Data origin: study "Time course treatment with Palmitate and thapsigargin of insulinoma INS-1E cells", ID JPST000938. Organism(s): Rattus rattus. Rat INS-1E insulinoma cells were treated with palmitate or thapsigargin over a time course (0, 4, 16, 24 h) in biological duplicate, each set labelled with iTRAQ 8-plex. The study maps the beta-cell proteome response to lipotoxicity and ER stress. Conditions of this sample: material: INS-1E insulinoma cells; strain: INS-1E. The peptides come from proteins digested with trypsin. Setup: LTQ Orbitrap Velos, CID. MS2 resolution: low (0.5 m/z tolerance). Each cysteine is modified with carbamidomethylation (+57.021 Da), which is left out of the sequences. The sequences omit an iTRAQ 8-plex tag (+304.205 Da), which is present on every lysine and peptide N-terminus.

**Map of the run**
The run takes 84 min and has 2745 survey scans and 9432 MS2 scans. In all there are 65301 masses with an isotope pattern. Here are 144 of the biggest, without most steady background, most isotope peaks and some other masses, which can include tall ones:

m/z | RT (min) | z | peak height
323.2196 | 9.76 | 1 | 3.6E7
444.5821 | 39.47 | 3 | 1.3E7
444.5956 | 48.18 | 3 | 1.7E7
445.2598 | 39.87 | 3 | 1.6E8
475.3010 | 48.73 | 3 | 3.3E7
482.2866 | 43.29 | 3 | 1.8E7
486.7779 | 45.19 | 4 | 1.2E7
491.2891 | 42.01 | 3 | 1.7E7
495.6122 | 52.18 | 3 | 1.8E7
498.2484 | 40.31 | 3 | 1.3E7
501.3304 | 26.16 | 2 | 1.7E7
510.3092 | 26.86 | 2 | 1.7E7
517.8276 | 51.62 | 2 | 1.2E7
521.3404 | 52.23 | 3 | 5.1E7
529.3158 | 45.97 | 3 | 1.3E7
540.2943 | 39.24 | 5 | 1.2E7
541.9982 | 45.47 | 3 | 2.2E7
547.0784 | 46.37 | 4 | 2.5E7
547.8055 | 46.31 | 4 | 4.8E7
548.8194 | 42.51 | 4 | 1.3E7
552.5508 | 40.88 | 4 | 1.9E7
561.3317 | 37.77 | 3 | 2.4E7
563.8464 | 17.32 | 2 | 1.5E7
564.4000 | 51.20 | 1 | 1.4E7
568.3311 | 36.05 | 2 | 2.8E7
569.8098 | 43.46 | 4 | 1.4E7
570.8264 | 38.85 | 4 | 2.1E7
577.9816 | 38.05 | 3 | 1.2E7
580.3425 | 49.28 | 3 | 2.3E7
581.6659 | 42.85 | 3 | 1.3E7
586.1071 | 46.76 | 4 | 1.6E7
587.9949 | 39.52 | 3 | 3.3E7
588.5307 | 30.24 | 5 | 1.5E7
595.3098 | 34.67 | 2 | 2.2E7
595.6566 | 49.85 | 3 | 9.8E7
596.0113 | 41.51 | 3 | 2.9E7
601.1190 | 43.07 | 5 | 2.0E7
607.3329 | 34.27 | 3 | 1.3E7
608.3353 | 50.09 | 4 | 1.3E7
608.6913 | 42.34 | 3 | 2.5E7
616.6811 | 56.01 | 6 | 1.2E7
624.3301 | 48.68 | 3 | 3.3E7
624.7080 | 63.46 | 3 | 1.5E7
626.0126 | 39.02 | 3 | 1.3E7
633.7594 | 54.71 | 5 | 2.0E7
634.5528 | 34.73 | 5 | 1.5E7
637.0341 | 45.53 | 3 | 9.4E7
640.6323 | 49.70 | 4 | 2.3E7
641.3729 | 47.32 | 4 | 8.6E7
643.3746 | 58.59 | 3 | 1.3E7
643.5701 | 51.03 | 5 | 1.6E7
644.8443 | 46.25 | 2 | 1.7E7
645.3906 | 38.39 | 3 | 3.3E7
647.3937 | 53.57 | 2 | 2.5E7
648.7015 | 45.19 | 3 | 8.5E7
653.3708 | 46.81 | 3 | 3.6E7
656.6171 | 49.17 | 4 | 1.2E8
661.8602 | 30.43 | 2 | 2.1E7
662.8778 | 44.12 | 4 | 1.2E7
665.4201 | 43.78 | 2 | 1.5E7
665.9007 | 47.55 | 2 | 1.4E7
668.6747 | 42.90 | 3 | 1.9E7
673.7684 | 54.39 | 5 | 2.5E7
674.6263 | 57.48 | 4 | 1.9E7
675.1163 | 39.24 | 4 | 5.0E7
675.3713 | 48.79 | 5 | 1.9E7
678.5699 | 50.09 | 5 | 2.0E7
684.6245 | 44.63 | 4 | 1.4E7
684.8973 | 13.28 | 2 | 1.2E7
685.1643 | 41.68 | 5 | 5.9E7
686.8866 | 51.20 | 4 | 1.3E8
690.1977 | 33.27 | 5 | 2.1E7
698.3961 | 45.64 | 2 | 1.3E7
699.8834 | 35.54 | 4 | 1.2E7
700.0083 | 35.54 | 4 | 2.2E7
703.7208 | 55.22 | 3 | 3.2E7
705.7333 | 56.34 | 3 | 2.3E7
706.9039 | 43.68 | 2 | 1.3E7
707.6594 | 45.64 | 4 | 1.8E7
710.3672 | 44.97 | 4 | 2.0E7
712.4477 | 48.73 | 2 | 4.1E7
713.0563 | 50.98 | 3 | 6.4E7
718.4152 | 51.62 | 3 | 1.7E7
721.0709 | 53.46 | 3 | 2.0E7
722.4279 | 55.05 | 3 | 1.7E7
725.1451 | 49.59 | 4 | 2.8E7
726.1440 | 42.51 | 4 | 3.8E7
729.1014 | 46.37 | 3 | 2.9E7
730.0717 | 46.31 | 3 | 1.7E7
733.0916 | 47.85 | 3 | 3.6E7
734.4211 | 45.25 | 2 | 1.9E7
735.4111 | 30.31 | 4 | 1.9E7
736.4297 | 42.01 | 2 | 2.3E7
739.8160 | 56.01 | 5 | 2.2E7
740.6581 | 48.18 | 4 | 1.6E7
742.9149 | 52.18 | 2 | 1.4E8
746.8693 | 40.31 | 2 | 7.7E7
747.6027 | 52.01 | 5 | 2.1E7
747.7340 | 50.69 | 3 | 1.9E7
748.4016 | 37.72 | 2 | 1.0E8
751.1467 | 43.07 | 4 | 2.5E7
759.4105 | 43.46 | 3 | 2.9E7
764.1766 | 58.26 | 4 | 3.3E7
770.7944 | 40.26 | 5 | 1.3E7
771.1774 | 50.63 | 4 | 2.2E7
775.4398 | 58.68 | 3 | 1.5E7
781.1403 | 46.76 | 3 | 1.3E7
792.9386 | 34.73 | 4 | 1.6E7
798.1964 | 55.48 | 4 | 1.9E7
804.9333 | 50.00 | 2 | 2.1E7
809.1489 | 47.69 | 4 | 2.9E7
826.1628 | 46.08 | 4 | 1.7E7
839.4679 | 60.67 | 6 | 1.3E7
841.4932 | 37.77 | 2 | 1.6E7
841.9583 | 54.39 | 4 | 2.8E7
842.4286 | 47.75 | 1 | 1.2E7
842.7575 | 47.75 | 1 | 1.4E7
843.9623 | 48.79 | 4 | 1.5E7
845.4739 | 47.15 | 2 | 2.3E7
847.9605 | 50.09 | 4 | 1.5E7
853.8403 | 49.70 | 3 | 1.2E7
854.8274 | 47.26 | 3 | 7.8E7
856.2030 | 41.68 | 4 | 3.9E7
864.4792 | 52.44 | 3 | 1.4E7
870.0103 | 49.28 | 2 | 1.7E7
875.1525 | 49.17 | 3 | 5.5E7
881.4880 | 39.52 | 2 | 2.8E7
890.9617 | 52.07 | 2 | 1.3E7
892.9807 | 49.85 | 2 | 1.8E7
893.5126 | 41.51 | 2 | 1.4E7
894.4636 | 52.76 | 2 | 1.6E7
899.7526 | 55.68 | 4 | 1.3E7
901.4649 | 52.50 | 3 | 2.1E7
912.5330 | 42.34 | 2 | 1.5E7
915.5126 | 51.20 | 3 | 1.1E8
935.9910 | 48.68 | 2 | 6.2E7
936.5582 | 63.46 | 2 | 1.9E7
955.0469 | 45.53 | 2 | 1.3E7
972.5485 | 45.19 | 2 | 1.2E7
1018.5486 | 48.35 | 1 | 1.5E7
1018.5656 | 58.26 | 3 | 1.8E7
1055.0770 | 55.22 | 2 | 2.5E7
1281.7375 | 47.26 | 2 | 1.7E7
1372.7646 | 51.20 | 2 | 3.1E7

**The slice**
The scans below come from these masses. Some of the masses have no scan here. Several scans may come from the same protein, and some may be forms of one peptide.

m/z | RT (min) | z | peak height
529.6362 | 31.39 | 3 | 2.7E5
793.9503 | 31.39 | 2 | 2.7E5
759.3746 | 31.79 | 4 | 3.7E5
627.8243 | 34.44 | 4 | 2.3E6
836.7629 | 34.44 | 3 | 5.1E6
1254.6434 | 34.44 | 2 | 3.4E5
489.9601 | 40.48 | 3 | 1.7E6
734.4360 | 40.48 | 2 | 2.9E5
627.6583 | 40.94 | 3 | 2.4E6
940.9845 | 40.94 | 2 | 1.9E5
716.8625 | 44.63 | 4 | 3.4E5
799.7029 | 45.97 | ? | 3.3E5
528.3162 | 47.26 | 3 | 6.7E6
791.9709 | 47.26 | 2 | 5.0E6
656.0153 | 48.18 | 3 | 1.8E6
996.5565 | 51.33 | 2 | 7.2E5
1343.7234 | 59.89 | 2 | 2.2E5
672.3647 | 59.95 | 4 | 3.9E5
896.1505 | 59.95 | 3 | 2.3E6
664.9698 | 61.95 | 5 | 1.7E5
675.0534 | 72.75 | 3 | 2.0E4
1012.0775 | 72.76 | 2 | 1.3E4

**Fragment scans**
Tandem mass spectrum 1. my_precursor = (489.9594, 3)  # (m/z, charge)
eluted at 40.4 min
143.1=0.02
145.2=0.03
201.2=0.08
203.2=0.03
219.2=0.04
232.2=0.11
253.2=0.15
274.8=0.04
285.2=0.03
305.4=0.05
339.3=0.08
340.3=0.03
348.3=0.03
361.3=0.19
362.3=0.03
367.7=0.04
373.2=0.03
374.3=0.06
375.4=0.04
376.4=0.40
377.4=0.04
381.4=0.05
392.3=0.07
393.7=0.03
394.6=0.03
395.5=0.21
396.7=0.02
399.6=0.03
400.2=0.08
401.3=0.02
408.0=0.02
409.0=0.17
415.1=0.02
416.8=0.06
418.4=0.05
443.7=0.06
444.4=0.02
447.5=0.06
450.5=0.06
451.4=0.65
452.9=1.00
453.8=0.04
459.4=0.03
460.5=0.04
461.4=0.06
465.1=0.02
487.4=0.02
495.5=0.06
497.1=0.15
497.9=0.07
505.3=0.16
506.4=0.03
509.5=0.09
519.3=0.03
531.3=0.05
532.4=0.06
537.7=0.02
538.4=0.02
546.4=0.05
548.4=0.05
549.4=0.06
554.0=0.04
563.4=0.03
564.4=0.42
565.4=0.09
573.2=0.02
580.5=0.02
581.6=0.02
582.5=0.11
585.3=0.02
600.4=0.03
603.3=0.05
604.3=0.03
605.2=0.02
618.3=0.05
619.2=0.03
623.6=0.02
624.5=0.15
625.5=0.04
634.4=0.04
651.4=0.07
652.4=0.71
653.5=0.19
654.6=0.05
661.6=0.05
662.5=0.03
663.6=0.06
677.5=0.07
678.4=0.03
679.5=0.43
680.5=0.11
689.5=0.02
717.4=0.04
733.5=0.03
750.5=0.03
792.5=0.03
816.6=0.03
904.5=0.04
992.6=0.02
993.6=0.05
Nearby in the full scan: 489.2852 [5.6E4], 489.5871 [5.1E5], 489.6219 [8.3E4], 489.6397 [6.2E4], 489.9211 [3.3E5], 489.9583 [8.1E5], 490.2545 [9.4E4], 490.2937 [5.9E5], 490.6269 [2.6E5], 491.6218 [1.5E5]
Peptide candidates:
1. SLFHDIK [95%]
Protein: Annexin A10 (Anxa10, A0ABK0L9T9, Rattus norvegicus)
Fragment matches:
  452.9 b5++
  652.4 b3
  451.4 y1
  679.5 y3
  564.4 y2
  395.5 b4++
  653.5 b3 13C
  409.0 y4++
  505.3 b2
  624.5 a3
  680.5 y3 13C
  509.5 b6++
  565.4 y2 13C
  392.3 b1
  904.5 b5
  634.4 b3-H2O
  506.4 b2 13C
  487.4 b2-H2O

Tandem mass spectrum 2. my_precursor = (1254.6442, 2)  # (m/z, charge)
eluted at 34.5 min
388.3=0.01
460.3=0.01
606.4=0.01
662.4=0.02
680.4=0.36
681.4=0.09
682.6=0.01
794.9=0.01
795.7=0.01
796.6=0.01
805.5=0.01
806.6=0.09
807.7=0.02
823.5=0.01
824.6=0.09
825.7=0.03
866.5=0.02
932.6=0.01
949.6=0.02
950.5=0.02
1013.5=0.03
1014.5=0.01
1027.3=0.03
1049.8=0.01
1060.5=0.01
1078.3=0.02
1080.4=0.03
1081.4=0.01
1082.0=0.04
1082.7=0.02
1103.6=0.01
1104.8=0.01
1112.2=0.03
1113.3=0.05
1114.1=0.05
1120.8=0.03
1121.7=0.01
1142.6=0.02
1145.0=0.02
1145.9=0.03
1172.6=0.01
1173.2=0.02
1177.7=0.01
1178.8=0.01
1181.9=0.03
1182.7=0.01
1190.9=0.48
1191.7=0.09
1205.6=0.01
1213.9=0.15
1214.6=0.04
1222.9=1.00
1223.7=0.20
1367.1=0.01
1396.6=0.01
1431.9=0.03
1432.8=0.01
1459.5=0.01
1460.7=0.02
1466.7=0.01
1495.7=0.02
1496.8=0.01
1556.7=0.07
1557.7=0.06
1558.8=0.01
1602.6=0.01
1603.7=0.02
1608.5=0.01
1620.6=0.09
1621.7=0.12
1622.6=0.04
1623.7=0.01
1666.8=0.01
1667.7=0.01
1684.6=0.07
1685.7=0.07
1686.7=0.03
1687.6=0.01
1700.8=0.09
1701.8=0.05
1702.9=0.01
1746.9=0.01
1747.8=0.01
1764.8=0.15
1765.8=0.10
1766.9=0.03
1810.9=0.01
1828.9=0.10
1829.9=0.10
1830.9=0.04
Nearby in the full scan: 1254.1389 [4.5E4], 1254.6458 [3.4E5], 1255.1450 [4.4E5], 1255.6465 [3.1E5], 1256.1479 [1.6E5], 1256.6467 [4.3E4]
Peptide candidates:
1. SKPGAAM[Oxidation]VEM[Oxidation]ADGYAVDR [90%]
Protein: Heterogeneous nuclear ribonucleoprotein L (Hnrnpl, F1LQ48, Rattus norvegicus)
Fragment matches:
  680.4 y6
  1828.9 b12
  1829.9 b12 13C
  681.4 y6 13C
  824.6 b2
  806.6 b2-H2O
  1684.6 y16
  1685.7 y16 13C
  1120.8 b6
  1013.5 y9
  825.7 b2 13C
  662.4 y6-H2O
  807.7 b2-H2O 13C
  1121.7 b6 13C
  1014.5 y9 13C

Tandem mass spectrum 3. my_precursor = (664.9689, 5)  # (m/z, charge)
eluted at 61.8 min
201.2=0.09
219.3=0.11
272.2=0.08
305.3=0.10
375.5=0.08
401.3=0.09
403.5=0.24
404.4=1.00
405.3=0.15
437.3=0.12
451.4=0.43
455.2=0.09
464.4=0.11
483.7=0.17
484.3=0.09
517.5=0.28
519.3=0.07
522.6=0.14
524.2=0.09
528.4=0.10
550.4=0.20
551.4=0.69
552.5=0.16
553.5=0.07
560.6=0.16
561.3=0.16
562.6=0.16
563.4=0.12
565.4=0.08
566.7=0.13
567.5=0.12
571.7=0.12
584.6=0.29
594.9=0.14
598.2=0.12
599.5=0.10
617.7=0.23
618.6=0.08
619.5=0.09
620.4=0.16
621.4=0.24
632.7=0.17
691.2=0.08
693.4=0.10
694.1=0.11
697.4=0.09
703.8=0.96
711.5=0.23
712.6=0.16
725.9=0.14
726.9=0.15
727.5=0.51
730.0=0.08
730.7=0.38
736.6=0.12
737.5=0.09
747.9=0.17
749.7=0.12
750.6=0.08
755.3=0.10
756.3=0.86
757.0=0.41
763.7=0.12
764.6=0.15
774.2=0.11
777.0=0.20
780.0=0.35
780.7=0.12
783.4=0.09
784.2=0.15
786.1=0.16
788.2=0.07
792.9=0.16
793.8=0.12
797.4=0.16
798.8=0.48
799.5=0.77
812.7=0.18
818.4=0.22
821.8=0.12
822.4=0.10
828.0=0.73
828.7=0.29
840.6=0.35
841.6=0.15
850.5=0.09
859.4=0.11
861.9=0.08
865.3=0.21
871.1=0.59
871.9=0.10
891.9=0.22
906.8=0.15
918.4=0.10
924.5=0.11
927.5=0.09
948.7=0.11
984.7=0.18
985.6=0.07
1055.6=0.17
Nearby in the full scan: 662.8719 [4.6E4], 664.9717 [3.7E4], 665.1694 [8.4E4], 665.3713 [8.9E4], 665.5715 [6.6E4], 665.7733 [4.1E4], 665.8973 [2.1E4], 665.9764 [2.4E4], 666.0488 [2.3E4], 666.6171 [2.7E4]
Peptide candidates:
1. VFCESGASAEEVADKVLDVVKR [98%]
Protein: Threonine synthase-like 1 (Thnsl1, E9PTK4, Rattus norvegicus)
Fragment matches:
  404.4 b1
  703.8 y13+++
  756.3 y15+++
  828.0 y18+++
  551.4 b2
  871.1 y19+++
  727.5 y14+++ or b11-H2O++
  780.0 y16+++
  840.6 b4 or y9++
  711.5 b3
  984.7 b6
  1055.6 b7
  552.5 b2 13C
  786.1 b12++
  405.3 b1 13C
  736.6 b11++
  821.8 b13++
  927.5 b5
  985.6 b6 13C

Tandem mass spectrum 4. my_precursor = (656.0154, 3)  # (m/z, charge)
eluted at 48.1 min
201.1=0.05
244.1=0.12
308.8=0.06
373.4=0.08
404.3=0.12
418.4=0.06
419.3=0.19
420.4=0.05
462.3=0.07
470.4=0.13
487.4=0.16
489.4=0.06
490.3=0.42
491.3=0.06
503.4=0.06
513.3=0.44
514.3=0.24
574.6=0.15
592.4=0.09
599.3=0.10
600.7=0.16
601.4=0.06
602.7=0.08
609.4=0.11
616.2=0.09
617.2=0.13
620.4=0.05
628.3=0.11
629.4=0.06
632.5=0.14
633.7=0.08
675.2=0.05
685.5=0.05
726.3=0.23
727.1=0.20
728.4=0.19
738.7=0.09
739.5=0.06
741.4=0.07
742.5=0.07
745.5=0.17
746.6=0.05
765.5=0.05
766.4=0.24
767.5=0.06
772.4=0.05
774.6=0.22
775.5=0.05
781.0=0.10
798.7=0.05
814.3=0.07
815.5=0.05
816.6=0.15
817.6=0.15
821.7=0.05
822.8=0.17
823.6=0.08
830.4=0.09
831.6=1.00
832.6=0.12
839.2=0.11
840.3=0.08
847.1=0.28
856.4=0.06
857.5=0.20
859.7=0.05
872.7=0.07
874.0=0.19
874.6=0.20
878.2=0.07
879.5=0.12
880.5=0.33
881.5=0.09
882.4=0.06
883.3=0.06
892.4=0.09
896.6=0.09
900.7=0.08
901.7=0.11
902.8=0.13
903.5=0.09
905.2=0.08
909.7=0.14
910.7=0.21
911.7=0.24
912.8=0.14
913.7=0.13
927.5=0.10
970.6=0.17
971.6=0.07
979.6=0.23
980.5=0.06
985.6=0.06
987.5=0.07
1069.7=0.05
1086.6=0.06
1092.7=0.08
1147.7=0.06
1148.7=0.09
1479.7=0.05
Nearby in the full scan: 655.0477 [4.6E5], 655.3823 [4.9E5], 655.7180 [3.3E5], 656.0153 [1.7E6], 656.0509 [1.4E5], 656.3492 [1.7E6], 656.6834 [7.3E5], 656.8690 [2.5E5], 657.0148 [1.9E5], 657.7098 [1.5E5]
Peptide candidates:
1. NAFENVLEEEGRVR [99%]
Protein: PDZK1-interacting protein 1 (Pdzk1ip1, Q923S2, Rattus norvegicus)
Fragment matches:
  490.3 b2
  880.5 b5
  847.1 b12++
  766.4 b4
  979.6 b6
  774.6 y13++
  857.5 y7-NH3
  874.6 y7
  728.4 y6-NH3
  419.3 b1
  745.5 y6
  970.6 y8-NH3
  487.4 y4
  600.7 y10++
  470.4 y4-NH3
  609.4 a3
  599.3 y5-NH3
  881.5 b5 13C
  896.6 b13++
  373.4 y6++
  1092.7 b7
  971.6 y8-NH3 13C
  987.5 y8
  462.3 a2
  491.3 b2 13C
  980.5 b6 13C
  767.5 b4 13C
  308.8 y5++
  1086.6 y9
  620.4 b3-NH3
  1479.7 b10
  765.5 y13-H2O++
  420.4 b1 13C
  746.6 y6 13C

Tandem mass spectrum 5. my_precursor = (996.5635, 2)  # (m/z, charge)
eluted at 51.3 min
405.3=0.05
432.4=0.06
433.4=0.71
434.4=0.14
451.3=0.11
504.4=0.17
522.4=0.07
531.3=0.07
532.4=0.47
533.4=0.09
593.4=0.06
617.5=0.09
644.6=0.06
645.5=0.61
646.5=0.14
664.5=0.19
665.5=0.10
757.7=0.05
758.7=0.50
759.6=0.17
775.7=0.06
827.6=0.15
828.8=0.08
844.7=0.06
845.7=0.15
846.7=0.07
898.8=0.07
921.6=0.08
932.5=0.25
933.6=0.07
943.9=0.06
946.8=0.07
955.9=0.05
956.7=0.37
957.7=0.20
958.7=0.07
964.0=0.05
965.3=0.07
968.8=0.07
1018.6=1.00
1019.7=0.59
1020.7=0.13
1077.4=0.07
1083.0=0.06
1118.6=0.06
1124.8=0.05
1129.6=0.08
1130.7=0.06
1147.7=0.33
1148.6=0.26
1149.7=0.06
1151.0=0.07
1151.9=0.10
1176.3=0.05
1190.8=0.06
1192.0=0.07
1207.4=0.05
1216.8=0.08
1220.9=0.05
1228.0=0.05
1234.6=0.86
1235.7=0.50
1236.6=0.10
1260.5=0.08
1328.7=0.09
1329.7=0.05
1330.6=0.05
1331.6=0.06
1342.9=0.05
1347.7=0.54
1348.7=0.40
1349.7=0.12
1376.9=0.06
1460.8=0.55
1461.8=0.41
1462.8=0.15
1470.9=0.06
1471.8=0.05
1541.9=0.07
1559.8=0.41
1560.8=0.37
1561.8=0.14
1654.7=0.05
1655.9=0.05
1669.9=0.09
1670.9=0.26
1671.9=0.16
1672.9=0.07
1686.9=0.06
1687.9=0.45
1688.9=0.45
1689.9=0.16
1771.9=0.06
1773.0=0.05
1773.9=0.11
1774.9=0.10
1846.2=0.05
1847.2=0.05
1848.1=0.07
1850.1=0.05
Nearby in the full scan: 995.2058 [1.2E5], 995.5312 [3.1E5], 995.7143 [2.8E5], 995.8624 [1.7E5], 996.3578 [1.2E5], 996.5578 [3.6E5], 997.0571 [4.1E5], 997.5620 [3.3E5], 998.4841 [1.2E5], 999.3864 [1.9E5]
Peptide candidates:
1. QVLLSEPQEAAALYR [90%]
Protein: Acylamino-acid-releasing enzyme (Apeh, P13676, Rattus norvegicus)
Fragment matches:
  1018.6 y9
  1234.6 y11
  433.4 b1
  645.5 b3
  1019.7 y9 13C
  1460.8 y13
  1347.7 y12
  758.7 b4
  1235.7 y11 13C
  532.4 b2
  1559.8 y14
  1461.8 y13 13C
  1348.7 y12 13C
  1560.8 y14 13C
  956.7 b6-H2O
  1147.7 y10
  1148.6 y10 13C
  664.5 y6
  759.6 b4 13C
  504.4 a2 or y4-H2O
  845.7 b5
  827.6 b5-H2O
  646.5 b3 13C
  451.3 y3
  665.5 y6 13C
  533.4 b2 13C
  1328.7 b9
  617.5 a3
  921.6 y8
  1129.6 y10-H2O
  828.8 b5-H2O 13C
  946.8 a6
  846.7 b5 13C
  522.4 y4
  1470.9 b11
  593.4 y5
  405.3 a1
  1330.6 y12-NH3
  1471.8 b11 13C

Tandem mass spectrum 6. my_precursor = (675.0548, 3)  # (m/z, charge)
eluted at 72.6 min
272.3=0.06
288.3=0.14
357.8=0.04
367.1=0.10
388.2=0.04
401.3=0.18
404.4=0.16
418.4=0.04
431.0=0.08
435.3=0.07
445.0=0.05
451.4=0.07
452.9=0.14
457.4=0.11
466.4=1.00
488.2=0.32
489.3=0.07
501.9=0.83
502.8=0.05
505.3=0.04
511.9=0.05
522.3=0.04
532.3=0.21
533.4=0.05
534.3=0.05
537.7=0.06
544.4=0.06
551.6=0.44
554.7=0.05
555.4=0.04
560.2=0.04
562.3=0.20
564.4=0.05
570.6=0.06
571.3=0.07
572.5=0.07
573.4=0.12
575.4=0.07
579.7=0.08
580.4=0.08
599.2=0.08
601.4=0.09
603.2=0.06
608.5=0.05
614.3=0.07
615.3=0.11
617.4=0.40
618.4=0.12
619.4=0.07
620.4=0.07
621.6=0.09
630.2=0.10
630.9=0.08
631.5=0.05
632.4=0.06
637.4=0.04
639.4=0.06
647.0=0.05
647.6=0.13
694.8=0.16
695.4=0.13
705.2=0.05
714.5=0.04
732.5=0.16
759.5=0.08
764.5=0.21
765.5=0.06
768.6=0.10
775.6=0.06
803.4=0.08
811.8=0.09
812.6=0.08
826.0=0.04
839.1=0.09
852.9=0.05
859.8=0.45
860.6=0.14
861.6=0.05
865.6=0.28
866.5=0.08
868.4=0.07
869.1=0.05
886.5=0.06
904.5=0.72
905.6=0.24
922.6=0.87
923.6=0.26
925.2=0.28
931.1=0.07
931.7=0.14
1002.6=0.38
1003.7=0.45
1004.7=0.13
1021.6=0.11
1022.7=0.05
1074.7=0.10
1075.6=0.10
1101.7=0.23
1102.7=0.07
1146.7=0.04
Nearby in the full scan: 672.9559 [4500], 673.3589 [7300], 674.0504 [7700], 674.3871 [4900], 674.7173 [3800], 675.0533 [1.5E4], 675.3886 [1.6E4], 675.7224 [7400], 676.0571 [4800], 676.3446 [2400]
Peptide candidates:
1. VQSLQAAVGTFESILR [99%]
Protein: Cytoskeleton-associated protein 4 (Ckap4, D3ZH41, Rattus norvegicus)
Fragment matches:
  466.4 b6++
  922.6 y8
  501.9 b7++
  859.8 b14-H2O++
  551.6 b8++
  617.4 y5
  1002.6 b7
  488.2 y4
  925.2 b15++
  865.6 y7
  923.6 y8 13C
  1101.7 b8
  764.5 y6
  532.3 b2
  401.3 y3
  732.5 b4
  404.4 b1
  288.3 y2
  931.7 b6
  452.9 y8-H2O++
  618.4 y5 13C
  1021.6 y9
  1074.7 y10-H2O
  768.6 b12++
  621.6 b10-H2O++
  601.4 b3-H2O
  866.5 y7 13C
  489.3 y4 13C
  1102.7 b8 13C
  765.5 y6 13C
  533.4 b2 13C
  1022.7 y9 13C
  714.5 b4-H2O

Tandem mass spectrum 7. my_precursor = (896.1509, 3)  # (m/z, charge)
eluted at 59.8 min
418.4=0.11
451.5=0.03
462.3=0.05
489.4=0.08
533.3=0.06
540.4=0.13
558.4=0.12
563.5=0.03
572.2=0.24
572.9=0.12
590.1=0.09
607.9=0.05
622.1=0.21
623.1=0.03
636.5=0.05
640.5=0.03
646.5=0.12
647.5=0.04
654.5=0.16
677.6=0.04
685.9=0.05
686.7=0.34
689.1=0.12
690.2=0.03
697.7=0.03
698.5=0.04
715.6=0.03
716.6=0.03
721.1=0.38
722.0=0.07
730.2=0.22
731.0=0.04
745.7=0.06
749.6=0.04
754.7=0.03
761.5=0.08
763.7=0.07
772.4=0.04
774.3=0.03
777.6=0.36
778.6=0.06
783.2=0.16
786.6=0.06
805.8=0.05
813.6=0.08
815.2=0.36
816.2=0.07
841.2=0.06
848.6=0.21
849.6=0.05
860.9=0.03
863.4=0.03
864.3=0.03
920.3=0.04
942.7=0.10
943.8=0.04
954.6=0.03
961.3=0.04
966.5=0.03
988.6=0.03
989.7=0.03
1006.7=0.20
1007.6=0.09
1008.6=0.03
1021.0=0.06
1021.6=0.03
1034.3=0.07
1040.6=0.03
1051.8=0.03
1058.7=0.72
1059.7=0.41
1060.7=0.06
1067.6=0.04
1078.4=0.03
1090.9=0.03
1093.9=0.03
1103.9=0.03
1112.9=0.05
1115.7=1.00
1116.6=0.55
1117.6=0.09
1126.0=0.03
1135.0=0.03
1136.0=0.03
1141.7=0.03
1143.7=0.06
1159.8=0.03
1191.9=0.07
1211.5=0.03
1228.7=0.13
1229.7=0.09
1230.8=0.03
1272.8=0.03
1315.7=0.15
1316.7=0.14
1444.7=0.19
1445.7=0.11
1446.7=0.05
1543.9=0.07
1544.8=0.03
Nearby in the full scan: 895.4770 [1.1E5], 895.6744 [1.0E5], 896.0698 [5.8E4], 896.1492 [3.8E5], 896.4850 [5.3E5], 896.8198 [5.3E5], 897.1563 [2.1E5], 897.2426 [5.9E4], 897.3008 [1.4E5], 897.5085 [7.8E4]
Peptide candidates:
1. LAM[Oxidation]LQEHVESLGPISDLASTVR [99%]
Protein: Cytoskeleton-associated protein 4 (Ckap4, D3ZH41, Rattus norvegicus)
Fragment matches:
  1115.7 y11
  1058.7 y10
  1116.6 y11 13C
  1059.7 y10 13C
  815.2 b12++
  777.6 b11-H2O++
  686.7 b9++
  572.2 b7++
  730.2 b10++
  622.1 b8++
  848.6 y8
  1006.7 b6
  1444.7 y14
  1315.7 y13
  1316.7 y13 13C
  1228.7 y12
  558.4 y11++
  646.5 y6
  1445.7 y14 13C
  418.4 b1
  1229.7 y12 13C
  1007.6 b6 13C
  489.4 b2
  761.5 y7
  1543.9 y15
  786.6 b11++
  533.3 y5
  1143.7 b7
  636.5 b3
  462.3 y4
  749.6 b4
  647.5 y6 13C
  1544.8 y15 13C
  988.6 b6-H2O

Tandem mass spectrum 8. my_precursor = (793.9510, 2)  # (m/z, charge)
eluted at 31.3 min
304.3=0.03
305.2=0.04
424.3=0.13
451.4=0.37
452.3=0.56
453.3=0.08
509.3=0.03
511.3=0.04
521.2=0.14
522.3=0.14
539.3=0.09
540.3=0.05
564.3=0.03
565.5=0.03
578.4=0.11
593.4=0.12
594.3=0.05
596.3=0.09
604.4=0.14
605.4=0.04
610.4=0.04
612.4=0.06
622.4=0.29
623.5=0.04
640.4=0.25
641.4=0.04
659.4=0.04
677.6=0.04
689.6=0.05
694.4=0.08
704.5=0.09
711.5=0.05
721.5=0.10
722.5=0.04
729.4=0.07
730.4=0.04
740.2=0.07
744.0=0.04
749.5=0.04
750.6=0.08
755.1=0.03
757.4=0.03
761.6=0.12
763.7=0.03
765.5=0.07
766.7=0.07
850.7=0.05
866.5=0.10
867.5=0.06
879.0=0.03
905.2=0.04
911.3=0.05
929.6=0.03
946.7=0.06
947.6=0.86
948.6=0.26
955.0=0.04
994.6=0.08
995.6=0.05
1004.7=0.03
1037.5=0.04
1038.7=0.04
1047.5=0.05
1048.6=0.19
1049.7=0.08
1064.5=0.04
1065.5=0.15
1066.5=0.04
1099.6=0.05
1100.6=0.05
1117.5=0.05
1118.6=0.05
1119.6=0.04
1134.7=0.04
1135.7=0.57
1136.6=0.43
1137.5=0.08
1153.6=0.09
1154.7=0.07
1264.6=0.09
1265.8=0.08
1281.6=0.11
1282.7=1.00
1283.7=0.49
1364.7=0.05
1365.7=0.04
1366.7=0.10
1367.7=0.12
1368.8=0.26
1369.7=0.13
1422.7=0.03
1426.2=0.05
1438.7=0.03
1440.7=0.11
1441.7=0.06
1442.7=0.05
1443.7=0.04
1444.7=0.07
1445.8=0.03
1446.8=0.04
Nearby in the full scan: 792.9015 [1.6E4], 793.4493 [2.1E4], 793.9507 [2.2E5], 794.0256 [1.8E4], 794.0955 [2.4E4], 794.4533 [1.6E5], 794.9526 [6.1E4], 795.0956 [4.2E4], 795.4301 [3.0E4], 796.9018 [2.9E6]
Peptide candidates:
1. FSTPEQAAK [99%]
Protein: Heterogeneous nuclear ribonucleoprotein L (Hnrnpl, F1LQ48, Rattus norvegicus)
Fragment matches:
  947.6 y6
  1135.7 y8
  452.3 b1
  451.4 y1
  622.4 b3-H2O
  948.6 y6 13C
  640.4 b3
  1048.6 y7
  1065.5 b7
  521.2 b2-H2O
  424.3 a1
  593.4 y3
  721.5 y4
  866.5 b5
  539.3 b2
  704.5 y4-NH3
  1049.7 y7 13C
  994.6 b6
  453.3 b1 13C
  612.4 a3
  867.5 b5 13C
  995.6 b6 13C
  1047.5 b7-H2O
  594.3 y3 13C
  511.3 a2
  623.5 b3-H2O 13C
  1037.5 a7
  1066.5 b7 13C
  641.4 b3 13C
  722.5 y4 13C
  929.6 y6-H2O

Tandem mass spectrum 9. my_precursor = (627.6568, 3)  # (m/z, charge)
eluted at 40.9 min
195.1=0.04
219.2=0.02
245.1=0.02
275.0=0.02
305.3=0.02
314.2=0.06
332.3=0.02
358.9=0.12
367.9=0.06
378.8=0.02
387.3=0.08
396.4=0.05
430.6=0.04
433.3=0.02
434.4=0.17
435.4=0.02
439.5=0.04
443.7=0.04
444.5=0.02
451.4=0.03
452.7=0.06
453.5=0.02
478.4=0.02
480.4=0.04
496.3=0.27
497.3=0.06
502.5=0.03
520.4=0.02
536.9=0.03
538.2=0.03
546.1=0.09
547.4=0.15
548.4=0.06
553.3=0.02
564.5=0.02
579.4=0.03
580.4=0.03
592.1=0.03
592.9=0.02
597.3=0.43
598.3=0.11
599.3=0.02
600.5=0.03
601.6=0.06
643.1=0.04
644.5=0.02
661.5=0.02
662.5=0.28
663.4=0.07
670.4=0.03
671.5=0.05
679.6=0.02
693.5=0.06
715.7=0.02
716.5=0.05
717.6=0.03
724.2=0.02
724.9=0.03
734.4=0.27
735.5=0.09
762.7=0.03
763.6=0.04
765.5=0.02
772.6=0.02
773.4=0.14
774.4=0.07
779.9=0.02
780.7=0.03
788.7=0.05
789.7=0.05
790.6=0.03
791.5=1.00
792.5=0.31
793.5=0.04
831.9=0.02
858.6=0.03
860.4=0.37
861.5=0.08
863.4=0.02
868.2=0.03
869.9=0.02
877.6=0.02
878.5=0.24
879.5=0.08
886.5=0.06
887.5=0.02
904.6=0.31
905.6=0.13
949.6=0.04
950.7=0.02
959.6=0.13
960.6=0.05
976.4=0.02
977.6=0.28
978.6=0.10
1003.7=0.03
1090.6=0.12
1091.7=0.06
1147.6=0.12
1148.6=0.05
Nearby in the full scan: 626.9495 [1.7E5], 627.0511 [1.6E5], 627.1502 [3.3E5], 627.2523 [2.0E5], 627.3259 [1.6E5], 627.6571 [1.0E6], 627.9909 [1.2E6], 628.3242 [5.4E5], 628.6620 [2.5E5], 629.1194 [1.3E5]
Peptide candidates:
1. EIDESVLGHTGTYR [99%]
Protein: Mitochondrial import inner membrane translocase subunit TIM44 (Timm44, O35094, Rattus norvegicus)
Fragment matches:
  791.5 y7 or b4
  597.3 y5
  860.4 b5-H2O
  904.6 y8
  977.6 b6
  662.5 b3
  496.3 y4
  734.4 y6
  878.5 b5
  434.4 b1
  547.4 b2
  773.4 b4-H2O or y7-H2O
  959.6 b6-H2O
  905.6 y8 13C
  1090.6 y10 or b7
  1147.6 b8
  598.3 y5 13C
  978.6 b6 13C
  546.1 b7++ or y10++
  735.5 y6 13C
  879.5 b5 13C
  861.5 b5-H2O 13C
  663.4 b3 13C
  548.4 b2 13C
  497.3 y4 13C
  1148.6 b8 13C
  960.6 b6-H2O 13C
  502.5 y9++
  1003.7 y9
  435.4 b1 13C

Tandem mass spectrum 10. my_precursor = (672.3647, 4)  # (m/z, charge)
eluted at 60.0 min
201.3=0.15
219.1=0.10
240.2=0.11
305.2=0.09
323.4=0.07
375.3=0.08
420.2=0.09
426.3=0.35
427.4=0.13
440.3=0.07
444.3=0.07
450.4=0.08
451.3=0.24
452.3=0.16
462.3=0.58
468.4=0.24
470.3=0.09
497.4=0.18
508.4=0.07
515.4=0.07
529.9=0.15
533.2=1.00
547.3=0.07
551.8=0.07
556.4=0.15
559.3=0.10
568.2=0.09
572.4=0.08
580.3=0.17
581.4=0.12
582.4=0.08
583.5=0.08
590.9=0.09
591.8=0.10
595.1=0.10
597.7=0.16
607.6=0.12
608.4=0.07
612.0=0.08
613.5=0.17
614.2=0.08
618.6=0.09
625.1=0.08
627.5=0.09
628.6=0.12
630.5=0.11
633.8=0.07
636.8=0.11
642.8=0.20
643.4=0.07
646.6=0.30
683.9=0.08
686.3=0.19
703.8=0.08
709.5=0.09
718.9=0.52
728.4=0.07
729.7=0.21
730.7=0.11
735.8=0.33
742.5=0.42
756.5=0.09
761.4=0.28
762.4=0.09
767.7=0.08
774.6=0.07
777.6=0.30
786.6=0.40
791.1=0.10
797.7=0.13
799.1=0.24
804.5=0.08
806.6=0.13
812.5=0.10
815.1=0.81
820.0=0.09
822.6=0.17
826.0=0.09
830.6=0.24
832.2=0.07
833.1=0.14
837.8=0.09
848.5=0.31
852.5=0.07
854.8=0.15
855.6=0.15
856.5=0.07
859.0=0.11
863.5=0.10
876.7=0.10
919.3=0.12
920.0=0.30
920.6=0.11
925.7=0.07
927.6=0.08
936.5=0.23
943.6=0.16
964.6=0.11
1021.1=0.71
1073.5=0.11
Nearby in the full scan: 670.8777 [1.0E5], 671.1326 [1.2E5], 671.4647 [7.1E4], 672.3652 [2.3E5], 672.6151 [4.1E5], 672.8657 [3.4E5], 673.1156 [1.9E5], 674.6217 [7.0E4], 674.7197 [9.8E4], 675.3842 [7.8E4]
The same neutral mass as scan 7, at another charge and at about the same time. Recurring here: that scan's b7++, b11++, b12++, y4, y5, y7 and y8.
Peptide candidates:
1. LAM[Oxidation]LQEHVESLGPISDLASTVR [99%]
Protein: Cytoskeleton-associated protein 4 (Ckap4, D3ZH41, Rattus norvegicus)
Fragment matches:
  533.2 y5
  815.1 b12++
  1021.1 b16++
  462.3 y4
  786.6 b11++
  848.5 y8
  777.6 b11-H2O++
  920.0 b14++
  761.4 y7
  863.5 b13++
  762.4 y7 13C
  572.4 b7++
  375.3 y3
  444.3 y4-H2O
  515.4 y5-H2O

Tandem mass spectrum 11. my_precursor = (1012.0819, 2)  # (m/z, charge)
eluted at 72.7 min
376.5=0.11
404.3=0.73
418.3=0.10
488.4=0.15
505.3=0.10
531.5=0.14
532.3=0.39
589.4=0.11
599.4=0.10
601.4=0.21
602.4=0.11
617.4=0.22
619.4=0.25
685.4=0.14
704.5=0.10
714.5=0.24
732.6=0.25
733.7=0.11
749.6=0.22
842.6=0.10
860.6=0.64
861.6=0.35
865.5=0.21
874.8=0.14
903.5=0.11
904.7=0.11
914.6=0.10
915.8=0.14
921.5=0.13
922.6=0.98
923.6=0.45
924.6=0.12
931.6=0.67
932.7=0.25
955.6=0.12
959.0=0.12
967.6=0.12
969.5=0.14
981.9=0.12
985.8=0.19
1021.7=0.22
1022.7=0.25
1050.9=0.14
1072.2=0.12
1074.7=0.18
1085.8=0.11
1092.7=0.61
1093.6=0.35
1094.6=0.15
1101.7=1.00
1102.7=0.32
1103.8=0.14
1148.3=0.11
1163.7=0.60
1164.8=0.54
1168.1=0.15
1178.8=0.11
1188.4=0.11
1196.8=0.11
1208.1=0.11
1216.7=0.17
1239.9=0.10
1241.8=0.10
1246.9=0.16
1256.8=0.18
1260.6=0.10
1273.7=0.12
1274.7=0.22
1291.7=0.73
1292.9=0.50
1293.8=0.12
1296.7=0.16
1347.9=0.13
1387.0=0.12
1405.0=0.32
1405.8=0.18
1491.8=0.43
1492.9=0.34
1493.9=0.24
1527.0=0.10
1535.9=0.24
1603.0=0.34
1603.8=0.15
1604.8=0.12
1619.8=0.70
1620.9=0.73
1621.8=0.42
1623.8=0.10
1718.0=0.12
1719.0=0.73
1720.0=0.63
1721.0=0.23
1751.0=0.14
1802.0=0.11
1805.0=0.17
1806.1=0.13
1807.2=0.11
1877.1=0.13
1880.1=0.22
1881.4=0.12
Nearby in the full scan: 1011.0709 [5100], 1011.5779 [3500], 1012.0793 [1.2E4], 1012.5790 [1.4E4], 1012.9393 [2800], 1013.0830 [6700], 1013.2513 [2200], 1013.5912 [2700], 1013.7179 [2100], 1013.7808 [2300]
Same neutral mass as scan 6, in a different charge state and at about the same time. Shared peaks include scan 6's b4, b6, b8, y4, y5, y7, y8 and y9.
Peptide candidates:
1. VQSLQAAVGTFESILR [99%]
Protein: Cytoskeleton-associated protein 4 (Ckap4, D3ZH41, Rattus norvegicus)
Fragment matches:
  1101.7 b8
  922.6 y8
  404.3 b1
  1291.7 y12
  1620.9 y15 13C
  1719.0 b14-NH3
  1619.8 y15
  931.6 b6
  860.6 b5
  1720.0 b14-NH3 13C
  1092.7 y10
  1163.7 y11
  1164.8 y11 13C
  1292.9 y12 13C
  923.6 y8 13C
  1491.8 y14
  532.3 b2
  861.6 b5 13C
  1093.6 y10 13C
  1492.9 y14 13C
  1405.0 y13
  1102.7 b8 13C
  932.7 b6 13C
  619.4 b3
  732.6 b4
  1535.9 b12
  714.5 b4-H2O
  1274.7 y12-NH3
  617.4 y5
  1021.7 y9
  865.5 y7
  601.4 b3-H2O
  1405.8 y13 13C
  488.4 y4
  1718.0 b14-H2O
  733.7 b4 13C
  903.5 a6
  599.4 y5-H2O
  1241.8 b10-H2O
  704.5 a4
  842.6 b5-H2O
  914.6 b6-NH3

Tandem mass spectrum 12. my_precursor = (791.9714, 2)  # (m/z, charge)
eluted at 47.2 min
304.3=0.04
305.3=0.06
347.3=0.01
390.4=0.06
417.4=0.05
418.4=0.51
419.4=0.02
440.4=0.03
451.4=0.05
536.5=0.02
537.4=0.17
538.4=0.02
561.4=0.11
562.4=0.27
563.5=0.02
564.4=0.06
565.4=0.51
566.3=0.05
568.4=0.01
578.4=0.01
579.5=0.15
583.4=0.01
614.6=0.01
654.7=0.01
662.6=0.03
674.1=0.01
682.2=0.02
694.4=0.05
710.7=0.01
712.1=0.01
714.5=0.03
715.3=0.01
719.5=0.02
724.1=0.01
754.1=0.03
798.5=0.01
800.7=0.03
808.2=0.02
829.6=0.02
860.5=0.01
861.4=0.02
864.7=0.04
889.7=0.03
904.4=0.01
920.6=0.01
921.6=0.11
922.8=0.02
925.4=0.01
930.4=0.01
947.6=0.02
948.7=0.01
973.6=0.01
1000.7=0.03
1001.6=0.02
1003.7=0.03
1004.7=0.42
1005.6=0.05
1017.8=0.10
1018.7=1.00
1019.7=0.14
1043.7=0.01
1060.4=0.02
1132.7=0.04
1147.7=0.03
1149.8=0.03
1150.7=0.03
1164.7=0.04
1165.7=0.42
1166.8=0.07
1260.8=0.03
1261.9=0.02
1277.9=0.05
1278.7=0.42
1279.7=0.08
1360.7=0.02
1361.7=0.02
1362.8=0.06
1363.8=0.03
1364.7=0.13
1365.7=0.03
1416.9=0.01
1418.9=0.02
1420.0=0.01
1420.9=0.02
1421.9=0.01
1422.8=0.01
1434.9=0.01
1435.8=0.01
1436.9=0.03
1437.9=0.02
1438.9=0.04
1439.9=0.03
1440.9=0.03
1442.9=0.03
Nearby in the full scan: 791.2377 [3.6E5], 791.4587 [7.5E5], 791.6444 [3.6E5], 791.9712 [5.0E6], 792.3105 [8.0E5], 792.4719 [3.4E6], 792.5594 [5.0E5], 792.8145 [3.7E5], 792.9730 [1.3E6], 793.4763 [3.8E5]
Peptide candidates:
1. LFPGGLDQK [99%]
Protein: Calreticulin (Calr, P18418, Rattus norvegicus)
Fragment matches:
  1018.7 y7
  565.4 b2
  418.4 b1
  1004.7 b7
  1165.7 y8
  562.4 y2-NH3
  537.4 a2
  579.5 y2
  1019.7 y7 13C
  921.6 y6
  561.4 y2-H2O
  1166.8 y8 13C
  390.4 a1
  1005.6 b7 13C
  694.4 y3
  451.4 y1
  566.3 b2 13C
  1132.7 b8
  864.7 y5
  1147.7 y8-H2O
  1000.7 y7-H2O
  889.7 b6
  662.6 b3
  419.4 b1 13C
  719.5 b4
  922.8 y6 13C
  563.5 y2-NH3 13C

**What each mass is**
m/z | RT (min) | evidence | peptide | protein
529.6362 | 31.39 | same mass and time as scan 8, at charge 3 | FSTPEQAAK | Hnrnpl
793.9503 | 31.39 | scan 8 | FSTPEQAAK | Hnrnpl
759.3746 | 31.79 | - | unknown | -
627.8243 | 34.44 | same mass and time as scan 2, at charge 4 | SKPGAAM[Oxidation]VEM[Oxidation]ADGYAVDR | Hnrnpl
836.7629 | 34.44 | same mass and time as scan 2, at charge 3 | SKPGAAM[Oxidation]VEM[Oxidation]ADGYAVDR | Hnrnpl
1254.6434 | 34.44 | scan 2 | SKPGAAM[Oxidation]VEM[Oxidation]ADGYAVDR | Hnrnpl
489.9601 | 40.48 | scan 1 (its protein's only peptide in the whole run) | SLFHDIK | Anxa10 (rests on one peptide)
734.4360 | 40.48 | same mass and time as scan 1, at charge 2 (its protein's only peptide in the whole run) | SLFHDIK | Anxa10 (rests on one peptide)
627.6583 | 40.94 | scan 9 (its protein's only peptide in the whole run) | EIDESVLGHTGTYR | Timm44 (rests on one peptide)
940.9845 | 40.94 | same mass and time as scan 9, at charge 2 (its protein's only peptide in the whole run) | EIDESVLGHTGTYR | Timm44 (rests on one peptide)
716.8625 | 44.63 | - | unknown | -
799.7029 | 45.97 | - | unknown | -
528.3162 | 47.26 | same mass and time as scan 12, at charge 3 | LFPGGLDQK | Calr
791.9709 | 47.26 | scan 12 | LFPGGLDQK | Calr
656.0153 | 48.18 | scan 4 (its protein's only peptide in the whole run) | NAFENVLEEEGRVR | Pdzk1ip1 (rests on one peptide)
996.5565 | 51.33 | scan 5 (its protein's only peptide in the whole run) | QVLLSEPQEAAALYR | Apeh (rests on one peptide)
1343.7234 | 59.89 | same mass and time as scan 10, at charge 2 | LAM[Oxidation]LQEHVESLGPISDLASTVR | Ckap4
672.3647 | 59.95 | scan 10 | LAM[Oxidation]LQEHVESLGPISDLASTVR | Ckap4
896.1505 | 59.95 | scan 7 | LAM[Oxidation]LQEHVESLGPISDLASTVR | Ckap4
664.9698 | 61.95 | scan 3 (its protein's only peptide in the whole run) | VFCESGASAEEVADKVLDVVKR | Thnsl1 (rests on one peptide)
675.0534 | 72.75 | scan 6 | VQSLQAAVGTFESILR | Ckap4
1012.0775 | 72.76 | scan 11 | VQSLQAAVGTFESILR | Ckap4

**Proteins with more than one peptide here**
- Scans 2 and 8: 2 peptides of Heterogeneous nuclear ribonucleoprotein L (Hnrnpl, F1LQ48, Rattus norvegicus). These scans cover residues 451-468 and 519-527 of its 623 residues.
- Scans 6, 7, 10 and 11: 2 peptides of Cytoskeleton-associated protein 4 (Ckap4, D3ZH41, Rattus norvegicus). These scans cover residues 141-156 and 428-449 of its 575 residues.